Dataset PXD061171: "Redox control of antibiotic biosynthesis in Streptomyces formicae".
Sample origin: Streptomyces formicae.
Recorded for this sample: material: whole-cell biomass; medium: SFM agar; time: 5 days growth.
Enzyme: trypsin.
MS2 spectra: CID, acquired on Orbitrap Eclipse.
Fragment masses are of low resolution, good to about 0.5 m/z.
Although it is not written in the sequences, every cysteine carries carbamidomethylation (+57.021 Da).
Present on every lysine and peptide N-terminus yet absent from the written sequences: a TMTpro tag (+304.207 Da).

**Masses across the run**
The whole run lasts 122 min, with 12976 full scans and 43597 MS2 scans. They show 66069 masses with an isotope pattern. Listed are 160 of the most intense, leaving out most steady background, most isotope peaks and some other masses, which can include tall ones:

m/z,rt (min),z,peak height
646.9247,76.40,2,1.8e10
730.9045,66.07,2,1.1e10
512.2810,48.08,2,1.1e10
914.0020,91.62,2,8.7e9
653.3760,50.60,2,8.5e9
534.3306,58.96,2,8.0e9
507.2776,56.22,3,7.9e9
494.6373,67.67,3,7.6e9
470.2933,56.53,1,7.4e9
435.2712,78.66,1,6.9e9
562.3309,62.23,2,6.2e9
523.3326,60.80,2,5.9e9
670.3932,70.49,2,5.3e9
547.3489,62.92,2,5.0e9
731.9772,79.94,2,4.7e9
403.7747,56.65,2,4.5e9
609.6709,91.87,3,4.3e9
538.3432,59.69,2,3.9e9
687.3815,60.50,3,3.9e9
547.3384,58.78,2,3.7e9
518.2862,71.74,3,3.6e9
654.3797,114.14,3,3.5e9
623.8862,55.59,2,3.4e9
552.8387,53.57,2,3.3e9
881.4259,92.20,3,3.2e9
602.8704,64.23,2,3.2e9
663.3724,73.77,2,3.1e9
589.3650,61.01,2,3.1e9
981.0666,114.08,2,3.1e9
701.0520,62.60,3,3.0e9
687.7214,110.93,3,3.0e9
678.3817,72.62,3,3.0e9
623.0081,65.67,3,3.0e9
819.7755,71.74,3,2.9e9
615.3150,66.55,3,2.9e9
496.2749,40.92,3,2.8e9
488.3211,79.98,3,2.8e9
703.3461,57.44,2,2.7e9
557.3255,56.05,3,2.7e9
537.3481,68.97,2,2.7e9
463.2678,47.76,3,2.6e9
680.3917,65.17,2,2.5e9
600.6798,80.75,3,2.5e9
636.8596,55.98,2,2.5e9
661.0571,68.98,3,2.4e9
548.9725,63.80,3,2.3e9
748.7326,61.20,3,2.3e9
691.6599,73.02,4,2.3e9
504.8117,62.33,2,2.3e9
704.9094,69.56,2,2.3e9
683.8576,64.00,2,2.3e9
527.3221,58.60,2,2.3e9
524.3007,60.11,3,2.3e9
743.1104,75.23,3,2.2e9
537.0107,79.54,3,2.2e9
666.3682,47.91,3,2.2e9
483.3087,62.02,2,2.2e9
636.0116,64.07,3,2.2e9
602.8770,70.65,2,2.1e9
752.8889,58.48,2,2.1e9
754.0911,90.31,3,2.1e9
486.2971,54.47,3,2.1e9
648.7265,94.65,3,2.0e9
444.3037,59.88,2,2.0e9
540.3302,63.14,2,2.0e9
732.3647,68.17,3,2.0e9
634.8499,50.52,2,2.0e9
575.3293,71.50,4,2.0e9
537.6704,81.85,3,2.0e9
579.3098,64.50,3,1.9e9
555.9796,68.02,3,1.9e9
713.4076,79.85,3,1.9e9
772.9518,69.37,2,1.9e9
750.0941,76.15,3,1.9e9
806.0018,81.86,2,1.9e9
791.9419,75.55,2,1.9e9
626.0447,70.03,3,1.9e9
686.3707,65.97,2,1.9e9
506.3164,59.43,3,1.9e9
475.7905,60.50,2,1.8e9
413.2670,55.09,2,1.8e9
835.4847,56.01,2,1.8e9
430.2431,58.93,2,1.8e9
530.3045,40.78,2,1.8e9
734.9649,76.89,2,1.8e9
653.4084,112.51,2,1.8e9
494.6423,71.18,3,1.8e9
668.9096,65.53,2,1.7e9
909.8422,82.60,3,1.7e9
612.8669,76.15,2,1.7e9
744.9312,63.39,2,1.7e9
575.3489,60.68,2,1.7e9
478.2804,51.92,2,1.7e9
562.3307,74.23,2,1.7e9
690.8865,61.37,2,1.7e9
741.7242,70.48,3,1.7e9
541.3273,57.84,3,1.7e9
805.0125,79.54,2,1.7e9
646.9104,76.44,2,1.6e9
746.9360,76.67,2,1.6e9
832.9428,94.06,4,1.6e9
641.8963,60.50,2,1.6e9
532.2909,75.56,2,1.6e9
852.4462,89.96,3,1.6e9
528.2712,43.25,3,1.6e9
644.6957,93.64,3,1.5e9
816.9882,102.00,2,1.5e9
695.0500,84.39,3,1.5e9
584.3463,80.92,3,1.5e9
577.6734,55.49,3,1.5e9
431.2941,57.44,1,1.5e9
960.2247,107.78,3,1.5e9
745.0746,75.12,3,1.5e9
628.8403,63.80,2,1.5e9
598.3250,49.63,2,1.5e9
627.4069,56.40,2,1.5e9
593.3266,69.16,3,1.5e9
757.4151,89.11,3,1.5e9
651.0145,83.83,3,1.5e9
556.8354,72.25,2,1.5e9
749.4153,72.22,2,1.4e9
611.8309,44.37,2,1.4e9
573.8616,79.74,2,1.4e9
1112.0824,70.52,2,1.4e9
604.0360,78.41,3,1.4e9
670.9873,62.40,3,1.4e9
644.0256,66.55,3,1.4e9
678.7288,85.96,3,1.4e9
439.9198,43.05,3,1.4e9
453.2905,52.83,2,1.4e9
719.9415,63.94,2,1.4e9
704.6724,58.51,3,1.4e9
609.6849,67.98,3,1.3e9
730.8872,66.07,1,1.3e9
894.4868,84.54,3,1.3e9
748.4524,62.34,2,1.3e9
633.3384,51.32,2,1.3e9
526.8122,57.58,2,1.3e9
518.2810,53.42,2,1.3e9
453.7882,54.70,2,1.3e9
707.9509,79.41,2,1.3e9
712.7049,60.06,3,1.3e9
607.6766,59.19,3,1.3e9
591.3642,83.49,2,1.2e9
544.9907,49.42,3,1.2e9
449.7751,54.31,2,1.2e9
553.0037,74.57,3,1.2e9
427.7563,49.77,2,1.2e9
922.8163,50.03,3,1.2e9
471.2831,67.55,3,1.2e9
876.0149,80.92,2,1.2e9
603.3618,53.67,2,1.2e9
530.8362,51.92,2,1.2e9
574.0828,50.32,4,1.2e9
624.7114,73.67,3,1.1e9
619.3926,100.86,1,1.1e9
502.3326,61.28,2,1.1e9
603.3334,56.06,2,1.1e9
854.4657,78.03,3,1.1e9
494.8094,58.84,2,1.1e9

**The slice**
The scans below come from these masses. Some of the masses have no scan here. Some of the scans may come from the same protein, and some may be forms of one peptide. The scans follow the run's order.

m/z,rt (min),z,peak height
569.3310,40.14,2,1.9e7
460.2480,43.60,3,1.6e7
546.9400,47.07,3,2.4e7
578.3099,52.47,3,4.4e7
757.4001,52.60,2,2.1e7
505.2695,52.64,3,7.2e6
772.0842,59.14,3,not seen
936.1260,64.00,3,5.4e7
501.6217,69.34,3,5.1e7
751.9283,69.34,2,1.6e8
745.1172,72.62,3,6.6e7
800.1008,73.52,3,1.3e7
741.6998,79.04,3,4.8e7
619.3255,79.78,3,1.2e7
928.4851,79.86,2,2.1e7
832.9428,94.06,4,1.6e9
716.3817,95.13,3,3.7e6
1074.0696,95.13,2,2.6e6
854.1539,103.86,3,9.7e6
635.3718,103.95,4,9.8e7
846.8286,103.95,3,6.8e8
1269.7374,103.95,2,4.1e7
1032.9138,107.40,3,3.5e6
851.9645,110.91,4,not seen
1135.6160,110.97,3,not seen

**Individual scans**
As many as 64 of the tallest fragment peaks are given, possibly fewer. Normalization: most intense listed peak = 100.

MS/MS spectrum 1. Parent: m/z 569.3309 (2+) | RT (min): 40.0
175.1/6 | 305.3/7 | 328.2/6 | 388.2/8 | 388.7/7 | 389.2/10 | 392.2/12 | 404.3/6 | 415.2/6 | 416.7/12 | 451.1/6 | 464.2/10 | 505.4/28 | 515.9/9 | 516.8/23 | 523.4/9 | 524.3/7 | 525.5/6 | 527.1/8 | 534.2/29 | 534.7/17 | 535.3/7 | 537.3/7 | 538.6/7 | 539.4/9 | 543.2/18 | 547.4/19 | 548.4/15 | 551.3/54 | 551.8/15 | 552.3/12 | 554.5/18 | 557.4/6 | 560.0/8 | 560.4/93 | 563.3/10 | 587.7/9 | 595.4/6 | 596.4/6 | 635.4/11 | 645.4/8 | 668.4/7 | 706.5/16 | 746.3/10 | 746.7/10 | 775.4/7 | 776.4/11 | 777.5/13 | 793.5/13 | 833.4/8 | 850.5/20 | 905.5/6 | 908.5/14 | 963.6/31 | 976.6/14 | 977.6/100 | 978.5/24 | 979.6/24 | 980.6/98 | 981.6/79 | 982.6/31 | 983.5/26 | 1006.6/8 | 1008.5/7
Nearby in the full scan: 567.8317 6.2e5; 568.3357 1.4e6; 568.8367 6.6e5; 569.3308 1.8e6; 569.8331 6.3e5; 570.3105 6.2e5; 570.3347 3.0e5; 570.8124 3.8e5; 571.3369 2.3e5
What each peak is:
175.1: y1
328.2: y3-NH3
392.2: b1
415.2: y4-NH3
557.4: y6-NH3
560.4: precursor-H2O^2
635.4: b4
645.4: y7
706.5: b5
746.7: y8
775.4: b6-H2O
793.5: b6
850.5: b7
963.6: b8
Best candidate: STAAASGLR
P(correct): 99%
Source protein: Probable cytosol aminopeptidase (pepA, A0A291Q6F0)

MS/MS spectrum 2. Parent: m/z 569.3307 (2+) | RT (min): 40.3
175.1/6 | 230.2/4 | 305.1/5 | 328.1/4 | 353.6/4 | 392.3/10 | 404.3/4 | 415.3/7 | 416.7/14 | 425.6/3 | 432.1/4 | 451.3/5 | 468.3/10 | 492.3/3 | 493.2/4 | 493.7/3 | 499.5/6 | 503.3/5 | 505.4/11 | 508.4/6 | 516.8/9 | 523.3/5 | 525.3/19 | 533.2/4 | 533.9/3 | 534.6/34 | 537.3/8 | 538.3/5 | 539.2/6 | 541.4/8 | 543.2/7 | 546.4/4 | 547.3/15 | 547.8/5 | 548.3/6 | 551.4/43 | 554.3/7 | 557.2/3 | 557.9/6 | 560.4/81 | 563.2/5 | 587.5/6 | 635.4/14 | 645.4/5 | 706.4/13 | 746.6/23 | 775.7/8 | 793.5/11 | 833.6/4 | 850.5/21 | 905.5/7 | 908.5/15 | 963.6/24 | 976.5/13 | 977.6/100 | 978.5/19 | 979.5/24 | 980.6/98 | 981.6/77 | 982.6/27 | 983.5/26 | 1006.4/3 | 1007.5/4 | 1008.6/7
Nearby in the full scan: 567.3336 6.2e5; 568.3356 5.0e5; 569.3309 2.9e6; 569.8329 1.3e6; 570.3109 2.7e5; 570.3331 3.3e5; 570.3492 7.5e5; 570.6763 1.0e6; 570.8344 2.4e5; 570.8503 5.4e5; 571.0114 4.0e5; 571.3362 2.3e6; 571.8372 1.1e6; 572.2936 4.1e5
The same precursor as scan 1 and at about the same time. The peaks in common include that scan's b4, b5, b6, b7, b8, y1, y7 and y8.
What each peak is:
175.1: y1
392.3: b1
415.3: y4-NH3
503.3: y5
546.4: b3-H2O
560.4: precursor-H2O^2
635.4: b4
645.4: y7
706.4: b5
746.6: y8
793.5: b6
850.5: b7
963.6: b8
Best candidate: STAAASGLR
P(correct): 99%
Source protein: Probable cytosol aminopeptidase (pepA, A0A291Q6F0)

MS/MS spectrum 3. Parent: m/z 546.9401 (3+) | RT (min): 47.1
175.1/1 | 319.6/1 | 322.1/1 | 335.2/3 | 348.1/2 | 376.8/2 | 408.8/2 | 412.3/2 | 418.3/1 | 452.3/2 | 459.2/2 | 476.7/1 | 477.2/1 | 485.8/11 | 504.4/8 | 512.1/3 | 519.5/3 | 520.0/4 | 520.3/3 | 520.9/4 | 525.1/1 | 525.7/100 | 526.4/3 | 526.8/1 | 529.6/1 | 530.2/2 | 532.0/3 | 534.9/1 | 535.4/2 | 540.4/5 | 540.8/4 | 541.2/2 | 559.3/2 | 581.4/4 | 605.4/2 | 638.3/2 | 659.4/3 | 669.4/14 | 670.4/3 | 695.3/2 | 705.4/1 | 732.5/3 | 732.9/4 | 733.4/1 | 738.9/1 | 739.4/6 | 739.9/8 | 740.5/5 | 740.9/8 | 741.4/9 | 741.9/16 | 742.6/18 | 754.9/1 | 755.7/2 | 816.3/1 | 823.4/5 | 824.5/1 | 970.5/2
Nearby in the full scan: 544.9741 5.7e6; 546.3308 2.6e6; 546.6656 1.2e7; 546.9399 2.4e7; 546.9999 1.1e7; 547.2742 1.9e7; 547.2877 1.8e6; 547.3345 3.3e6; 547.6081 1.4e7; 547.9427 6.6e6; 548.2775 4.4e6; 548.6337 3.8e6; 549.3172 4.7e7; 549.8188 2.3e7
What each peak is:
335.2: y5^2
408.8: y6^2
459.2: y3
485.8: b6^2
525.7: b7-H2O^2
581.4: b2
659.4: b9^2
669.4: y5
670.4: y5+i
695.3: b4
732.9: b10^2
823.4: b5
824.5: b5+i
Best candidate: FEGGQM[Oxidation]PLHM[Oxidation]R
P(correct): 90%
Source protein: Large ribosomal subunit protein uL15 (rplO, A0A291QDY6)

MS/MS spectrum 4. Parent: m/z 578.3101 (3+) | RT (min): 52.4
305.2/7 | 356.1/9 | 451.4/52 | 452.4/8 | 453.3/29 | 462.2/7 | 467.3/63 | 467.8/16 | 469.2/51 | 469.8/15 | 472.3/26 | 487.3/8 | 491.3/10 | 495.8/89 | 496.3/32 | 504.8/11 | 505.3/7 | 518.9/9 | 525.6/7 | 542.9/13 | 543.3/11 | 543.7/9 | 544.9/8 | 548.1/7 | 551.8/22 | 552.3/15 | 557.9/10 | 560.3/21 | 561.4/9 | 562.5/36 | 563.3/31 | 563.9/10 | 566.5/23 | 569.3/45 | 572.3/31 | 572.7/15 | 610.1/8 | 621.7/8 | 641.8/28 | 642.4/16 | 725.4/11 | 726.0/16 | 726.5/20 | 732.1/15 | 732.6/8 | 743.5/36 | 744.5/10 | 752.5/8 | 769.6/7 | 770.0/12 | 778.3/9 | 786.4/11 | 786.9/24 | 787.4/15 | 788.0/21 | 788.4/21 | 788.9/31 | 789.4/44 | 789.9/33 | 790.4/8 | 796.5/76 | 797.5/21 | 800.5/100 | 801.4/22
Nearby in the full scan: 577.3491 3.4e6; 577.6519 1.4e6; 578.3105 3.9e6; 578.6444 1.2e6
What each peak is:
451.4: y1
452.4: y1+i
467.3: b6^2
469.2: y5^2
491.3: b2
495.8: b7^2
504.8: y6^2
572.3: precursor-H2O^3
621.7: y8^2
641.8: b9^2
725.4: b4
743.5: y3
744.5: y3+i
796.5: b5
797.5: b5+i
800.5: y4
801.4: y4+i
Best candidate: GEFSAHGYEK
P(correct): 99%
Source protein: Transcriptional regulator, TetR family (KY5_4515, A0A291QDJ6)

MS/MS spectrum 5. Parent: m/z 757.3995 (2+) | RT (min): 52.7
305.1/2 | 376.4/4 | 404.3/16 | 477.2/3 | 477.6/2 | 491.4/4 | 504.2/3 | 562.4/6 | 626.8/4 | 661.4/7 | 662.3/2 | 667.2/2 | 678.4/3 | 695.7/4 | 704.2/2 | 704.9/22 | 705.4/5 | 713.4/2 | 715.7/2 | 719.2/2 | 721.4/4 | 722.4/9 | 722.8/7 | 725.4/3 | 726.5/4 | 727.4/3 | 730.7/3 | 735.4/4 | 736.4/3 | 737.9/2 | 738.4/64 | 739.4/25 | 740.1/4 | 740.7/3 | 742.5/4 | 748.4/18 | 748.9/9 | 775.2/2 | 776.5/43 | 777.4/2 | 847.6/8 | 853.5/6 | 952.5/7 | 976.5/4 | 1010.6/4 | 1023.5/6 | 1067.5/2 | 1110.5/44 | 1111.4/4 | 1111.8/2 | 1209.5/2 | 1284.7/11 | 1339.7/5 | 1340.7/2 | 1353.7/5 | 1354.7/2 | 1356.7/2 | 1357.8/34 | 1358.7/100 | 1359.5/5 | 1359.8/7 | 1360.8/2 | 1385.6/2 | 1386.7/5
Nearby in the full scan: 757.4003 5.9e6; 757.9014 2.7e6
What each peak is:
376.4: a1
404.3: b1
491.4: b2
504.2: y5
562.4: b3
661.4: b4
662.3: b4+i
721.4: y7-NH3
738.4: y7
739.4: y7+i
748.4: precursor-H2O^2
776.5: b5
777.4: b5+i
847.6: b6
853.5: y8
952.5: y9
1010.6: b7
1023.5: y10
1067.5: b8
1110.5: y11
1111.4: y11+i
1339.7: b11
1340.7: b11+i
Best candidate: VSAVDAYGNASR
P(correct): 99%
Source protein: Purple acid phosphatase/fibronectin domain protein (KY5_7861, A0A291QME8)

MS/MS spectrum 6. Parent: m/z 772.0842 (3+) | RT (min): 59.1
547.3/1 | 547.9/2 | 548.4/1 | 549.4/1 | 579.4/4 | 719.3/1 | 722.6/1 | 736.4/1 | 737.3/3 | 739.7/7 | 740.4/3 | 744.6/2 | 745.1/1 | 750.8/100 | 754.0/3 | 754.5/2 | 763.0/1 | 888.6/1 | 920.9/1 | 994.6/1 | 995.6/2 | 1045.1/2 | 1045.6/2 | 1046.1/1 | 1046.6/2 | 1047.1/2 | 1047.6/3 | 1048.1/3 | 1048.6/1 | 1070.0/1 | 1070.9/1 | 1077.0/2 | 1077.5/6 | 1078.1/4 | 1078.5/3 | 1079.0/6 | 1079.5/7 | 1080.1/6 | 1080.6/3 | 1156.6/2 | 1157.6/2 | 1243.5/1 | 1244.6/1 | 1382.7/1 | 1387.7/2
What each peak is:
754.5: y7-H2O
1156.6: y11
1157.6: b5
Best candidate: KGM[Oxidation]ESPTADIANIGER picked at isotope +1
P(correct): 35%
Source protein: Probable cytosol aminopeptidase (pepA, A0A291Q6F0), if the peptide is right

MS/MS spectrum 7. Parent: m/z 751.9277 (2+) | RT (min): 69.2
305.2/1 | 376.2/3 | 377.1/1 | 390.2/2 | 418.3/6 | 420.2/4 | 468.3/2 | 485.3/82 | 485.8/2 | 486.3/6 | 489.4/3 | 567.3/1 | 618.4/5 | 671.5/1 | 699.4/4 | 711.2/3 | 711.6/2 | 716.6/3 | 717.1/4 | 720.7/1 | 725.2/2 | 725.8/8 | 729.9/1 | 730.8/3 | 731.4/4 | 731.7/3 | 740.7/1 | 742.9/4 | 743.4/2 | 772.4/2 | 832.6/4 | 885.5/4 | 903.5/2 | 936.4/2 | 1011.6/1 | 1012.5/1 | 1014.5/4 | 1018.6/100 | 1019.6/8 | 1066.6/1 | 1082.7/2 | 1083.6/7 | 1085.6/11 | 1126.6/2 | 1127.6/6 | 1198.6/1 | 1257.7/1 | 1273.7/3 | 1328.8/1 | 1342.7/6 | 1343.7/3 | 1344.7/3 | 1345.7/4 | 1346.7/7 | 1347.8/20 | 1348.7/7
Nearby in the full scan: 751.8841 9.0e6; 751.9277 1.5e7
What each peak is:
418.3: b1
485.3: y5
489.4: b2
618.4: b3
731.4: b4
742.9: precursor-H2O^2
772.4: y8
832.6: b5
903.5: b6
1014.5: y10
1018.6: b7
1019.6: b7+i
1085.6: y11
1257.7: b10
1328.8: b11
Best candidate: LAELTADPAAAR
P(correct): 99%
Source protein: Purple acid phosphatase/fibronectin domain protein (KY5_7861, A0A291QME8)

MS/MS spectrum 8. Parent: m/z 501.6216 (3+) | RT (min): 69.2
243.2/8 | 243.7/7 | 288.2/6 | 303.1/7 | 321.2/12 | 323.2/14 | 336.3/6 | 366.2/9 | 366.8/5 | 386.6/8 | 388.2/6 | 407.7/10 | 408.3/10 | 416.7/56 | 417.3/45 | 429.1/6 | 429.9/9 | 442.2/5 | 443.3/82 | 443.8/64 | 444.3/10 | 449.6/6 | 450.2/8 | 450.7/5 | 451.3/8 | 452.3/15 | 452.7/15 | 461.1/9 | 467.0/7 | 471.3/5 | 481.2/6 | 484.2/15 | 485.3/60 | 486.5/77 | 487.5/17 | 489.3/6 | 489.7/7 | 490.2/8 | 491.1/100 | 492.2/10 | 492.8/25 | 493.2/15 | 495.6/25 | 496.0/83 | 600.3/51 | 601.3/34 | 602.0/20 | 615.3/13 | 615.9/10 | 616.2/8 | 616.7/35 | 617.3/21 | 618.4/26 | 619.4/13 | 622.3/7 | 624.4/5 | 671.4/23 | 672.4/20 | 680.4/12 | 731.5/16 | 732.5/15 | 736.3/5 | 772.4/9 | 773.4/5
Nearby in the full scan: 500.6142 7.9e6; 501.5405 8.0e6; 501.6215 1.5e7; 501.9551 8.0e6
Same neutral mass as scan 7, at another charge and at about the same time. The peaks in common include that scan's b2, b3, b4, y5 and y8.
What each peak is:
243.2: y5^2
336.3: y7^2
386.6: y8^2
388.2: y4
443.3: y9^2
452.3: b6^2
485.3: y5
489.3: b2
496.0: precursor-H2O^3
600.3: y6
618.4: b3
619.4: b3+i
671.4: y7
731.5: b4
772.4: y8
773.4: y8+i
Best candidate: LAELTADPAAAR
P(correct): 99%
Source protein: Purple acid phosphatase/fibronectin domain protein (KY5_7861, A0A291QME8)

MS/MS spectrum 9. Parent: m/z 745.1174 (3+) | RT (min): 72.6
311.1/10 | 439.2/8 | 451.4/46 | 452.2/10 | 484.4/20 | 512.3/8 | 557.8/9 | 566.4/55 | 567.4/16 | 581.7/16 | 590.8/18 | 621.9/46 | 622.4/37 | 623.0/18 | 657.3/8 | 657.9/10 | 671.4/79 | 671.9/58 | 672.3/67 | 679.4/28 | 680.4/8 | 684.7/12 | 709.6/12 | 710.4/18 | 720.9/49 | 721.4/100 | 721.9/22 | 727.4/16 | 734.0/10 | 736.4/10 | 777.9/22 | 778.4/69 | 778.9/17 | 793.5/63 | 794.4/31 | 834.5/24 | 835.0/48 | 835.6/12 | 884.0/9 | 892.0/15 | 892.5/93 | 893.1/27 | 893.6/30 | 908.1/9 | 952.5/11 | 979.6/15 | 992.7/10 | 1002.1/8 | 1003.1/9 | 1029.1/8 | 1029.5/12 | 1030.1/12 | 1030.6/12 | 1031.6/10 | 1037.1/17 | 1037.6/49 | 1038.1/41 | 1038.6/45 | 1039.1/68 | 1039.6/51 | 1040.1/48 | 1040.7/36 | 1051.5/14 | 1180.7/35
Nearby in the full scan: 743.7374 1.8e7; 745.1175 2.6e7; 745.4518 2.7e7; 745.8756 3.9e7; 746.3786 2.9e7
What each peak is:
451.4: y1
452.2: y1+i
484.4: b3^2
557.8: b4^2
566.4: y2
567.4: y2+i
621.9: b5^2
671.4: b6^2
679.4: y3
680.4: y3+i
709.6: a1
721.4: b7^2
778.4: b8^2
793.5: y4
794.4: y4+i
835.0: b9^2
892.0: b10^2
892.5: y5
Best candidate: KTEFQVVNLDK
P(correct): 99%
Source protein: Large ribosomal subunit protein uL15 (rplO, A0A291QDY6)

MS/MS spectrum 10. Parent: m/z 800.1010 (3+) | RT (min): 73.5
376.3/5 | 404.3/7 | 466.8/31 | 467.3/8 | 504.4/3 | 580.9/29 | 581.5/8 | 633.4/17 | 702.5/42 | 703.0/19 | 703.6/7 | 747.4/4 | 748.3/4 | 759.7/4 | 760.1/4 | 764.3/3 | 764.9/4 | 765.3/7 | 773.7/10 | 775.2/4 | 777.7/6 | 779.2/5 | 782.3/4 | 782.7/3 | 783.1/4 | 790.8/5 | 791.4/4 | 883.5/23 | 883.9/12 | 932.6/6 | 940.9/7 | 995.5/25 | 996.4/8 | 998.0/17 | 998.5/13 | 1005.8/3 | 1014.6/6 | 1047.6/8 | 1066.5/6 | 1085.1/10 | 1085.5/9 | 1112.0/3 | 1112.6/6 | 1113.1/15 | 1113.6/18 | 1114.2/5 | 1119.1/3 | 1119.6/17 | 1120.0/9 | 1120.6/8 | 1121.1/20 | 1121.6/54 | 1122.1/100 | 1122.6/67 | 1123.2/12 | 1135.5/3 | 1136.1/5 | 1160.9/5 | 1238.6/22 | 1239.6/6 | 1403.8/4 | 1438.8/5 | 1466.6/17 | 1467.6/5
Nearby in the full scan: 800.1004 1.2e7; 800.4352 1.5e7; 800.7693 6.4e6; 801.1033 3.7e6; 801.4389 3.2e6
What each peak is:
376.3: a1
404.3: b1
466.8: y5^2
580.9: y7^2
633.4: b3
702.5: y10^2 or y3-H2O
760.1: y11^2
883.5: y13^2
940.9: y14^2
995.5: b6
996.4: b6+i
998.0: y15^2
1047.6: y6
1066.5: b7
1113.1: b15^2
1160.9: y7
1238.6: b9
1239.6: b9+i
1403.8: y10
1466.6: b11
1467.6: b11+i
Best candidate: VNDCSDAGDIDLVLKR
P(correct): 99%
Source protein: exo-alpha-sialidase (KY5_6912c, A0A291QJD6)

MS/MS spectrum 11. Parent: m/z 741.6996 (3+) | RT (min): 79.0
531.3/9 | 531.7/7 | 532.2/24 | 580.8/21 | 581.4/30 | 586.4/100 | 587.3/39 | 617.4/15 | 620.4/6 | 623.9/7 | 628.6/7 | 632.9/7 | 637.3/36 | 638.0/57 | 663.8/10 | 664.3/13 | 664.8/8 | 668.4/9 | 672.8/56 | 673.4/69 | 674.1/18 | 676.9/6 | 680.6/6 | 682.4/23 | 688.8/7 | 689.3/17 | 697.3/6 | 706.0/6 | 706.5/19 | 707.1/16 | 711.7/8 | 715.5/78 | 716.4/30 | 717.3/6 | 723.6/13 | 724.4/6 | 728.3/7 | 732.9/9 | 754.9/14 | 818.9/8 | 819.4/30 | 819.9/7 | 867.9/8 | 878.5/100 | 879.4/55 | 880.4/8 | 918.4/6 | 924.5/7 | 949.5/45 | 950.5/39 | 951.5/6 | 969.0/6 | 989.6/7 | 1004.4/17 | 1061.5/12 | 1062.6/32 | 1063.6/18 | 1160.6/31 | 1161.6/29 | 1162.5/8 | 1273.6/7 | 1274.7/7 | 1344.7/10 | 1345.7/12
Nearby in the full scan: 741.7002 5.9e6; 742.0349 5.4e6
What each peak is: nothing assigned
Best candidate: not identified

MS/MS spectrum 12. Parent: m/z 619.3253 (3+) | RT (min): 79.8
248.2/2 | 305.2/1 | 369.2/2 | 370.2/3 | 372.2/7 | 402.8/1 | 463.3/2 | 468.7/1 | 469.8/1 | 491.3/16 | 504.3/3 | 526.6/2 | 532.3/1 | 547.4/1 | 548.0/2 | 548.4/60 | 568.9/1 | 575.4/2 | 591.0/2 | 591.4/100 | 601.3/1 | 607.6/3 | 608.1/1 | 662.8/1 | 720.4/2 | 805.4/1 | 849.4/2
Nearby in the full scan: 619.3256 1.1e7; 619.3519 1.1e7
What each peak is:
504.3: b7^2
Best candidate: LAFSVNAETWNGSR
P(correct): 60%
Source protein: exo-alpha-sialidase (KY5_6912c, A0A291QJD6), if the peptide is right

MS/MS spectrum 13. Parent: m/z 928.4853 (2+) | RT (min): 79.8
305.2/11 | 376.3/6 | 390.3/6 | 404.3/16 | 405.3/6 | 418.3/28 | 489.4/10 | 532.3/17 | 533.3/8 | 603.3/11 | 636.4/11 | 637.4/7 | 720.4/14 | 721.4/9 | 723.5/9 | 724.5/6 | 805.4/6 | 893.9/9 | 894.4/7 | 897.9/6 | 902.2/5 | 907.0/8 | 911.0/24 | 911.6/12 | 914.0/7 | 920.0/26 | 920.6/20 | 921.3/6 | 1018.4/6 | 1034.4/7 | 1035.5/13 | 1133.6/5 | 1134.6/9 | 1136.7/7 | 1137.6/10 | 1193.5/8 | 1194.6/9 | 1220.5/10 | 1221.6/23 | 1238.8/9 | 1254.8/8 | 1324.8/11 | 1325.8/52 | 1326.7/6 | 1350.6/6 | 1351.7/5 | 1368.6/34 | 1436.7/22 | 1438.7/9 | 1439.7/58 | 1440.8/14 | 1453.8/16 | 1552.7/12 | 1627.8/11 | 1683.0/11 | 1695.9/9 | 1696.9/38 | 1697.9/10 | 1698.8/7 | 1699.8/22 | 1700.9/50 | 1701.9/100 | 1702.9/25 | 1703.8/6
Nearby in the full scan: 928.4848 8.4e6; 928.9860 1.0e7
What each peak is:
390.3: a1
418.3: b1
489.4: b2
636.4: b3
720.4: y6
723.5: b4
805.4: b5-NH3
1034.4: y9
1133.6: y10
1136.7: b8
1220.5: y11
1350.6: y12-NH3
1351.7: y12-NH3+i
1438.7: y13
Best candidate: LAFSVNAETWNGSR
P(correct): 90%
Source protein: exo-alpha-sialidase (KY5_6912c, A0A291QJD6)

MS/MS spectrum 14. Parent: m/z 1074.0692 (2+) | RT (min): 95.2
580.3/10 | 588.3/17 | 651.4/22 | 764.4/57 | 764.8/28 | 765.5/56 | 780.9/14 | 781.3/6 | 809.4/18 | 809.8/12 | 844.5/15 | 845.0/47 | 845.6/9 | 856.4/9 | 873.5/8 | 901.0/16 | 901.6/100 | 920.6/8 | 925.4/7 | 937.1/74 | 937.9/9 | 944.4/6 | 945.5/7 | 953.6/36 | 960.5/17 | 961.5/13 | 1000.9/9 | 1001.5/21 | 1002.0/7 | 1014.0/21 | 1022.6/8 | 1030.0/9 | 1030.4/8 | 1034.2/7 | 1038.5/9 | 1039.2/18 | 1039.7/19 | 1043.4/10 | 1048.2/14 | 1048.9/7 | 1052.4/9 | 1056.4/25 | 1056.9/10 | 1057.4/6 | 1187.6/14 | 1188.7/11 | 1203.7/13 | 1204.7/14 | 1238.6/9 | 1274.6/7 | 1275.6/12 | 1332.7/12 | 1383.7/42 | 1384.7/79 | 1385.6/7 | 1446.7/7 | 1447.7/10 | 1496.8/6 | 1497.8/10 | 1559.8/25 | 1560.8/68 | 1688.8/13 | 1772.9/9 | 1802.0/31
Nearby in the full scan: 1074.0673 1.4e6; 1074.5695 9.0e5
What each peak is:
580.3: b3
588.3: y7
651.4: b4
764.4: b5
873.5: y10
944.4: y11
960.5: b7
961.5: b7+i
1187.6: y13
1188.7: y13+i
1203.7: b9
1274.6: b10
1383.7: y15
1446.7: b12
1496.8: y16
1559.8: b13
Best candidate: AGFALPVDQAGDIGAIAEGA
P(correct): 90%
Source protein: Probable cytosol aminopeptidase (pepA, A0A291Q6F0)

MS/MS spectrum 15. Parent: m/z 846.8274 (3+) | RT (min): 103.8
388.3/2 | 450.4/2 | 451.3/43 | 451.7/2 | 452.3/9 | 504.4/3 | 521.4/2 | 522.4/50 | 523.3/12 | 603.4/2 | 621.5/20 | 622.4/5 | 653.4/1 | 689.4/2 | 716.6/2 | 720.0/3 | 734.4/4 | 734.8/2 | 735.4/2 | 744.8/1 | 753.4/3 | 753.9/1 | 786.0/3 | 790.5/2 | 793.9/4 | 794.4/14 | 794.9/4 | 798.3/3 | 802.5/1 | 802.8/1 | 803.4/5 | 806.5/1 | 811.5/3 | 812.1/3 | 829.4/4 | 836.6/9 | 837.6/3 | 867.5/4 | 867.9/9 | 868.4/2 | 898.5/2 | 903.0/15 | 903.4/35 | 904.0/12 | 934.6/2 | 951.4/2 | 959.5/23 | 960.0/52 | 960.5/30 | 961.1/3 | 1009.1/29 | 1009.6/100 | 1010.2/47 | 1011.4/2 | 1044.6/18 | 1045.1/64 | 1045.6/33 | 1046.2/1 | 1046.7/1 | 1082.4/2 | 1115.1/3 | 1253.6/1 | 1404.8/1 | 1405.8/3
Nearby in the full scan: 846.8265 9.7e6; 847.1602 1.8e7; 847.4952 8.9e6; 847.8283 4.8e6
What each peak is:
451.3: y1
504.4: y2-H2O
522.4: y2
523.3: y2+i
621.5: y3
622.4: y3+i
689.4: b4
734.4: y4
753.4: b12^2
836.6: b5
837.6: b5+i
867.9: b14^2
903.4: b15^2
934.6: y6
960.0: b16^2
1045.1: b18^2
1404.8: b11
Best candidate: LSALFPEGGEVTVEALVAK
P(correct): 99%
Source protein: Large ribosomal subunit protein uL15 (rplO, A0A291QDY6)

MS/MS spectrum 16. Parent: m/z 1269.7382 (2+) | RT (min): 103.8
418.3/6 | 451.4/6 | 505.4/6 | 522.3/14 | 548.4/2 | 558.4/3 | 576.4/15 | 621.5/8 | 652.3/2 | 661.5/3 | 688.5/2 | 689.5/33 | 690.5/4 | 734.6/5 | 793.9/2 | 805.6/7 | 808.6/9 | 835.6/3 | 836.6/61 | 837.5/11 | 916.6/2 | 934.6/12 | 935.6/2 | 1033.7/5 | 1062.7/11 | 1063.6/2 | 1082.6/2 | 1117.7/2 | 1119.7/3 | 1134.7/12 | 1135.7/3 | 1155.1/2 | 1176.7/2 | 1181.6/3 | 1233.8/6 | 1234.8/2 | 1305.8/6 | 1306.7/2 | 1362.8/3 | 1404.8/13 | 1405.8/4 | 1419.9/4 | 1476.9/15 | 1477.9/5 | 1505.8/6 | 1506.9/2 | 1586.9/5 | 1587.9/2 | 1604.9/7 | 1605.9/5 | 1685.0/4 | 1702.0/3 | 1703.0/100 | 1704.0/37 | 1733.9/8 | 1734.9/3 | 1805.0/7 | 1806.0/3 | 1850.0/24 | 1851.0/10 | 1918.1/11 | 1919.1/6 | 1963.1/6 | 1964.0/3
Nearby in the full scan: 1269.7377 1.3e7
The same neutral mass as scan 15, at another charge and at about the same time. Shared peaks include scan 15's b4, b5, b11, y1, y2, y3, y4 and y6.
What each peak is:
418.3: b1
451.4: y1
522.3: y2
548.4: a3
558.4: b3-H2O
576.4: b3
621.5: y3
661.5: a4
689.5: b4
690.5: b4+i
734.6: y4
805.6: y5
808.6: a5
836.6: b5
837.5: b5+i
916.6: y6-H2O
934.6: y6
935.6: y6+i
1033.7: y7
1062.7: b7
1063.6: b7+i
1117.7: y8-NH3
1119.7: b8
1134.7: y8
1135.7: y8+i
1176.7: b9
1233.8: y9
1234.8: y9+i
1305.8: b10
1306.7: b10+i
1362.8: y10
1404.8: b11
1405.8: b11+i
1419.9: y11
1476.9: y12
1505.8: b12
1506.9: b12+i
1586.9: b13-H2O
1604.9: b13
1685.0: y14-H2O
1703.0: y14
1704.0: y14+i
1733.9: b14
1734.9: b14+i
1805.0: b15
1806.0: b15+i
1850.0: y15
1851.0: y15+i
1918.1: b16
1919.1: b16+i
1963.1: y16
1964.0: y16+i
Best candidate: LSALFPEGGEVTVEALVAK
P(correct): 99%
Source protein: Large ribosomal subunit protein uL15 (rplO, A0A291QDY6)

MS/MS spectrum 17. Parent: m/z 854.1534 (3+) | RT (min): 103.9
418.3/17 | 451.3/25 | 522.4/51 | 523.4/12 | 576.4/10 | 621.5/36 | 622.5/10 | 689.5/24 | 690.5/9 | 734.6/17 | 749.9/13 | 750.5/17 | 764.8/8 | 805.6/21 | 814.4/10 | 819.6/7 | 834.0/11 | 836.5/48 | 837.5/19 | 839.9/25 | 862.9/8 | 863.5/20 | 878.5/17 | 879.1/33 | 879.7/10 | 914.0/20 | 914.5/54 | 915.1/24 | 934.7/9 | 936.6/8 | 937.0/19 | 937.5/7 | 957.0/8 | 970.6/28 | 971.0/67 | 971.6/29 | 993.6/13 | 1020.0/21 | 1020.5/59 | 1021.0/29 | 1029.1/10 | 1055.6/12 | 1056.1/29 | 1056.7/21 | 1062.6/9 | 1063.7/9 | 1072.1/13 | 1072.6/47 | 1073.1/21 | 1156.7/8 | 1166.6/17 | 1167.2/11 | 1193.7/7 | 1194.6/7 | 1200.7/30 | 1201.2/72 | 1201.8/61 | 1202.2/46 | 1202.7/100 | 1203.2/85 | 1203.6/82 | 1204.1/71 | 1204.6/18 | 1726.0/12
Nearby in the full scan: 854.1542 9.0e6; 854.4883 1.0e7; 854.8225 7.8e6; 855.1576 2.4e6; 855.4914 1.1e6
What each peak is: nothing assigned
Best candidate: not identified

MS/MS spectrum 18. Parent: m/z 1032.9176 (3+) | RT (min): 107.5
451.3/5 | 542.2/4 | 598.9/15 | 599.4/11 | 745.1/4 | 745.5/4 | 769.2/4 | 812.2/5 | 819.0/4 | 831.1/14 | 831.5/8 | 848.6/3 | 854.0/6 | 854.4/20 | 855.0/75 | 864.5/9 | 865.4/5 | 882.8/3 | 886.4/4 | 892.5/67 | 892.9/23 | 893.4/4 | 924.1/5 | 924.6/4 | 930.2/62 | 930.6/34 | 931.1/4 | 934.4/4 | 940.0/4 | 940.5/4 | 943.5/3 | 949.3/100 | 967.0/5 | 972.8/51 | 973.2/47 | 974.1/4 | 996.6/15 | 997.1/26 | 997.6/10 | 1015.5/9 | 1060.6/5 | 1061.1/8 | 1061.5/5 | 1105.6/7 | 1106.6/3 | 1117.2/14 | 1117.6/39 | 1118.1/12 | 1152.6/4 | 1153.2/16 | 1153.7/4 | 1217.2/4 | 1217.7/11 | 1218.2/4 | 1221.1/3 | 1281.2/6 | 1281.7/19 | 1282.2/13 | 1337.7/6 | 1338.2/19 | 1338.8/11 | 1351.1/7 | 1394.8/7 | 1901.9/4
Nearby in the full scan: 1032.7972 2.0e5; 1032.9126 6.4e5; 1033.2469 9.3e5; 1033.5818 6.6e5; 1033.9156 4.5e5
What each peak is:
598.9: b6^2
848.6: b3-NH3
854.4: b11^2
864.5: y9
940.0: b13^2
996.6: b14^2
1060.6: b16^2
1105.6: y12
1106.6: y12+i
1117.6: b17^2
1152.6: b18^2
1217.2: b19^2
1281.7: b21^2
1338.2: b22^2
Best candidate: KAGFALPVDQAGDIGAIAEGALLGAY
P(correct): 90%
Source protein: Probable cytosol aminopeptidase (pepA, A0A291Q6F0)

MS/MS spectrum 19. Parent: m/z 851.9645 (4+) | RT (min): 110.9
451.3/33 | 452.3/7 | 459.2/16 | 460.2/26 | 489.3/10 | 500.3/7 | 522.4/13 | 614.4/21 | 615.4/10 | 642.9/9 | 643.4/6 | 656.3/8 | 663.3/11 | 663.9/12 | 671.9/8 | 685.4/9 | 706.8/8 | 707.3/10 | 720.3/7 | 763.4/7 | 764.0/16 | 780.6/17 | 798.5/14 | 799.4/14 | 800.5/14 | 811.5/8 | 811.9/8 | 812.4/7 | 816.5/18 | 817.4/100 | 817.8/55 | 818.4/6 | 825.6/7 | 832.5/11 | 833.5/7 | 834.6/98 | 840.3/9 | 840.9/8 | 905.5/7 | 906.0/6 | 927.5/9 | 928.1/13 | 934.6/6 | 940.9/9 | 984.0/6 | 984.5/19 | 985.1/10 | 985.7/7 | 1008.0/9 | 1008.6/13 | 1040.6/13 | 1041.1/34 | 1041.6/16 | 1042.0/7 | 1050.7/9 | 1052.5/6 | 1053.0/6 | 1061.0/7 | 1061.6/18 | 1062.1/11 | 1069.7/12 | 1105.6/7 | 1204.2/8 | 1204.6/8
What each peak is:
451.3: y1
452.3: y1+i
489.3: b2
614.4: y2
615.4: y2+i
663.3: y9^2
685.4: y3
800.5: y4 or b5
811.9: y12^2
905.5: y14^2
927.5: b17^2
984.5: b18^2
1041.1: b19^2
1061.6: y18^2
Best candidate: ALPVDQAGDIGAIAEGALLGAYSFDAYK
P(correct): 90%
Source protein: Probable cytosol aminopeptidase (pepA, A0A291Q6F0)

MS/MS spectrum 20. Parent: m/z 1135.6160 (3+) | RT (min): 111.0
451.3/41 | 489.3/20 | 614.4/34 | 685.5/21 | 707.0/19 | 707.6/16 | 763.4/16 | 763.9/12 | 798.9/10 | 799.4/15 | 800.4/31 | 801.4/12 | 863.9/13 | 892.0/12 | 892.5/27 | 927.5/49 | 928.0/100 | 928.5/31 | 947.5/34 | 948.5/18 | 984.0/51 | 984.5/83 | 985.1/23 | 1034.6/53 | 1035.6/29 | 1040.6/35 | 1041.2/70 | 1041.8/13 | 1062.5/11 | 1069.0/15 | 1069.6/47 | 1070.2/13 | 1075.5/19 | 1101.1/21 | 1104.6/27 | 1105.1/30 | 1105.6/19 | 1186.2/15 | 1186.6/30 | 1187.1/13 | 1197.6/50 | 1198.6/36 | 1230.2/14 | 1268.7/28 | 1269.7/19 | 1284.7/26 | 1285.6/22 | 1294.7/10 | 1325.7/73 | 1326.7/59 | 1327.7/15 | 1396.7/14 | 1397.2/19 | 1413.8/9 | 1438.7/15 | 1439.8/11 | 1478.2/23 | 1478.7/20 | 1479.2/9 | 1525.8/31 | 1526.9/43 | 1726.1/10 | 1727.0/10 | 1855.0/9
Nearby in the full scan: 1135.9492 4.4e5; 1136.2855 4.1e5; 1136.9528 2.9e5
Same neutral mass as scan 19, at another charge and at about the same time. The peaks in common include that scan's b2, b17^2, b18^2, b19^2, y1 and y2.
What each peak is:
451.3: y1
489.3: b2
614.4: y2
685.5: b4 or y3
707.0: b12^2
763.4: b13^2
799.4: b14^2
800.4: y4 or b5
863.9: b15^2
892.5: b16^2
928.0: b17^2
947.5: y5
948.5: y5+i
984.5: b18^2
1034.6: y6
1035.6: y6+i
1040.6: b19^2
1069.0: b20^2
1105.1: b21^2
1186.6: b22^2
1197.6: y7
1198.6: y7+i
1268.7: y8
1269.7: y8+i
1284.7: b10
1285.6: b10+i
1325.7: y9
1326.7: y9+i
1396.7: b26^2
1438.7: y10
1439.8: y10+i
1478.2: b27^2
1525.8: b13
1726.1: b15
1727.0: b15+i
Best candidate: ALPVDQAGDIGAIAEGALLGAYSFDAYK
P(correct): 99%
Source protein: Probable cytosol aminopeptidase (pepA, A0A291Q6F0)

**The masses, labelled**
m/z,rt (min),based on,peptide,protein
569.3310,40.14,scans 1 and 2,STAAASGLR,pepA
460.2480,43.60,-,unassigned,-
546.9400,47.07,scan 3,FEGGQM[Oxidation]PLHM[Oxidation]R,rplO
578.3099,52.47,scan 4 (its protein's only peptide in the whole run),GEFSAHGYEK,"Transcriptional regulator, TetR family (A0A291QDJ6) (rests on one peptide)"
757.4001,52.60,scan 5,VSAVDAYGNASR,Purple acid phosphatase/fibronectin domain protein (A0A291QME8)
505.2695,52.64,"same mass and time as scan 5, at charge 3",VSAVDAYGNASR,Purple acid phosphatase/fibronectin domain protein (A0A291QME8)
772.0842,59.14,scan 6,KGM[Oxidation]ESPTADIANIGER picked at isotope +1 (only a guess),"pepA, if the peptide is right"
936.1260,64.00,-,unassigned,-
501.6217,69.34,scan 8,LAELTADPAAAR,Purple acid phosphatase/fibronectin domain protein (A0A291QME8)
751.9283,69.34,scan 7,LAELTADPAAAR,Purple acid phosphatase/fibronectin domain protein (A0A291QME8)
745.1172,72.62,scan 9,KTEFQVVNLDK,rplO
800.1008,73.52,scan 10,VNDCSDAGDIDLVLKR,exo-alpha-sialidase (A0A291QJD6)
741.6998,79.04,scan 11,unassigned,-
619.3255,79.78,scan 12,LAFSVNAETWNGSR (uncertain),"exo-alpha-sialidase (A0A291QJD6), if the peptide is right"
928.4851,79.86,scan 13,LAFSVNAETWNGSR,exo-alpha-sialidase (A0A291QJD6)
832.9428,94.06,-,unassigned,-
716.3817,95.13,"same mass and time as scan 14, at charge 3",AGFALPVDQAGDIGAIAEGA,pepA
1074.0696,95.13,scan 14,AGFALPVDQAGDIGAIAEGA,pepA
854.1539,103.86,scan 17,unassigned,-
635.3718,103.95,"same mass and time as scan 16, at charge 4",LSALFPEGGEVTVEALVAK,rplO
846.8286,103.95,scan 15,LSALFPEGGEVTVEALVAK,rplO
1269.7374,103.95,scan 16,LSALFPEGGEVTVEALVAK,rplO
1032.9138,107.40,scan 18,KAGFALPVDQAGDIGAIAEGALLGAY,pepA
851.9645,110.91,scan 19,ALPVDQAGDIGAIAEGALLGAYSFDAYK,pepA
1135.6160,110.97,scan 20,ALPVDQAGDIGAIAEGALLGAYSFDAYK,pepA

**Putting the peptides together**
- Scans 1, 2, 14, 18, 19 and 20: 4 peptides of Probable cytosol aminopeptidase (pepA, A0A291Q6F0). These scans cover residues 7-15 and 116-147 of its 515 residues. Scan 6 may belong here too.
- Scans 3, 9, 15 and 16: 3 peptides of Large ribosomal subunit protein uL15 (rplO, A0A291QDY6). These scans cover residues 53-63 and 75-104 of its 151 residues.
- Scans 5, 7 and 8: 2 peptides of Purple acid phosphatase/fibronectin domain protein (KY5_7861, A0A291QME8). These scans cover residues 269-280 and 533-544 of its 552 residues.
- Scans 10 and 13: 2 peptides of exo-alpha-sialidase (KY5_6912c, A0A291QJD6). These scans cover residues 79-94 and 204-217 of its 626 residues. Scan 12 may belong here too.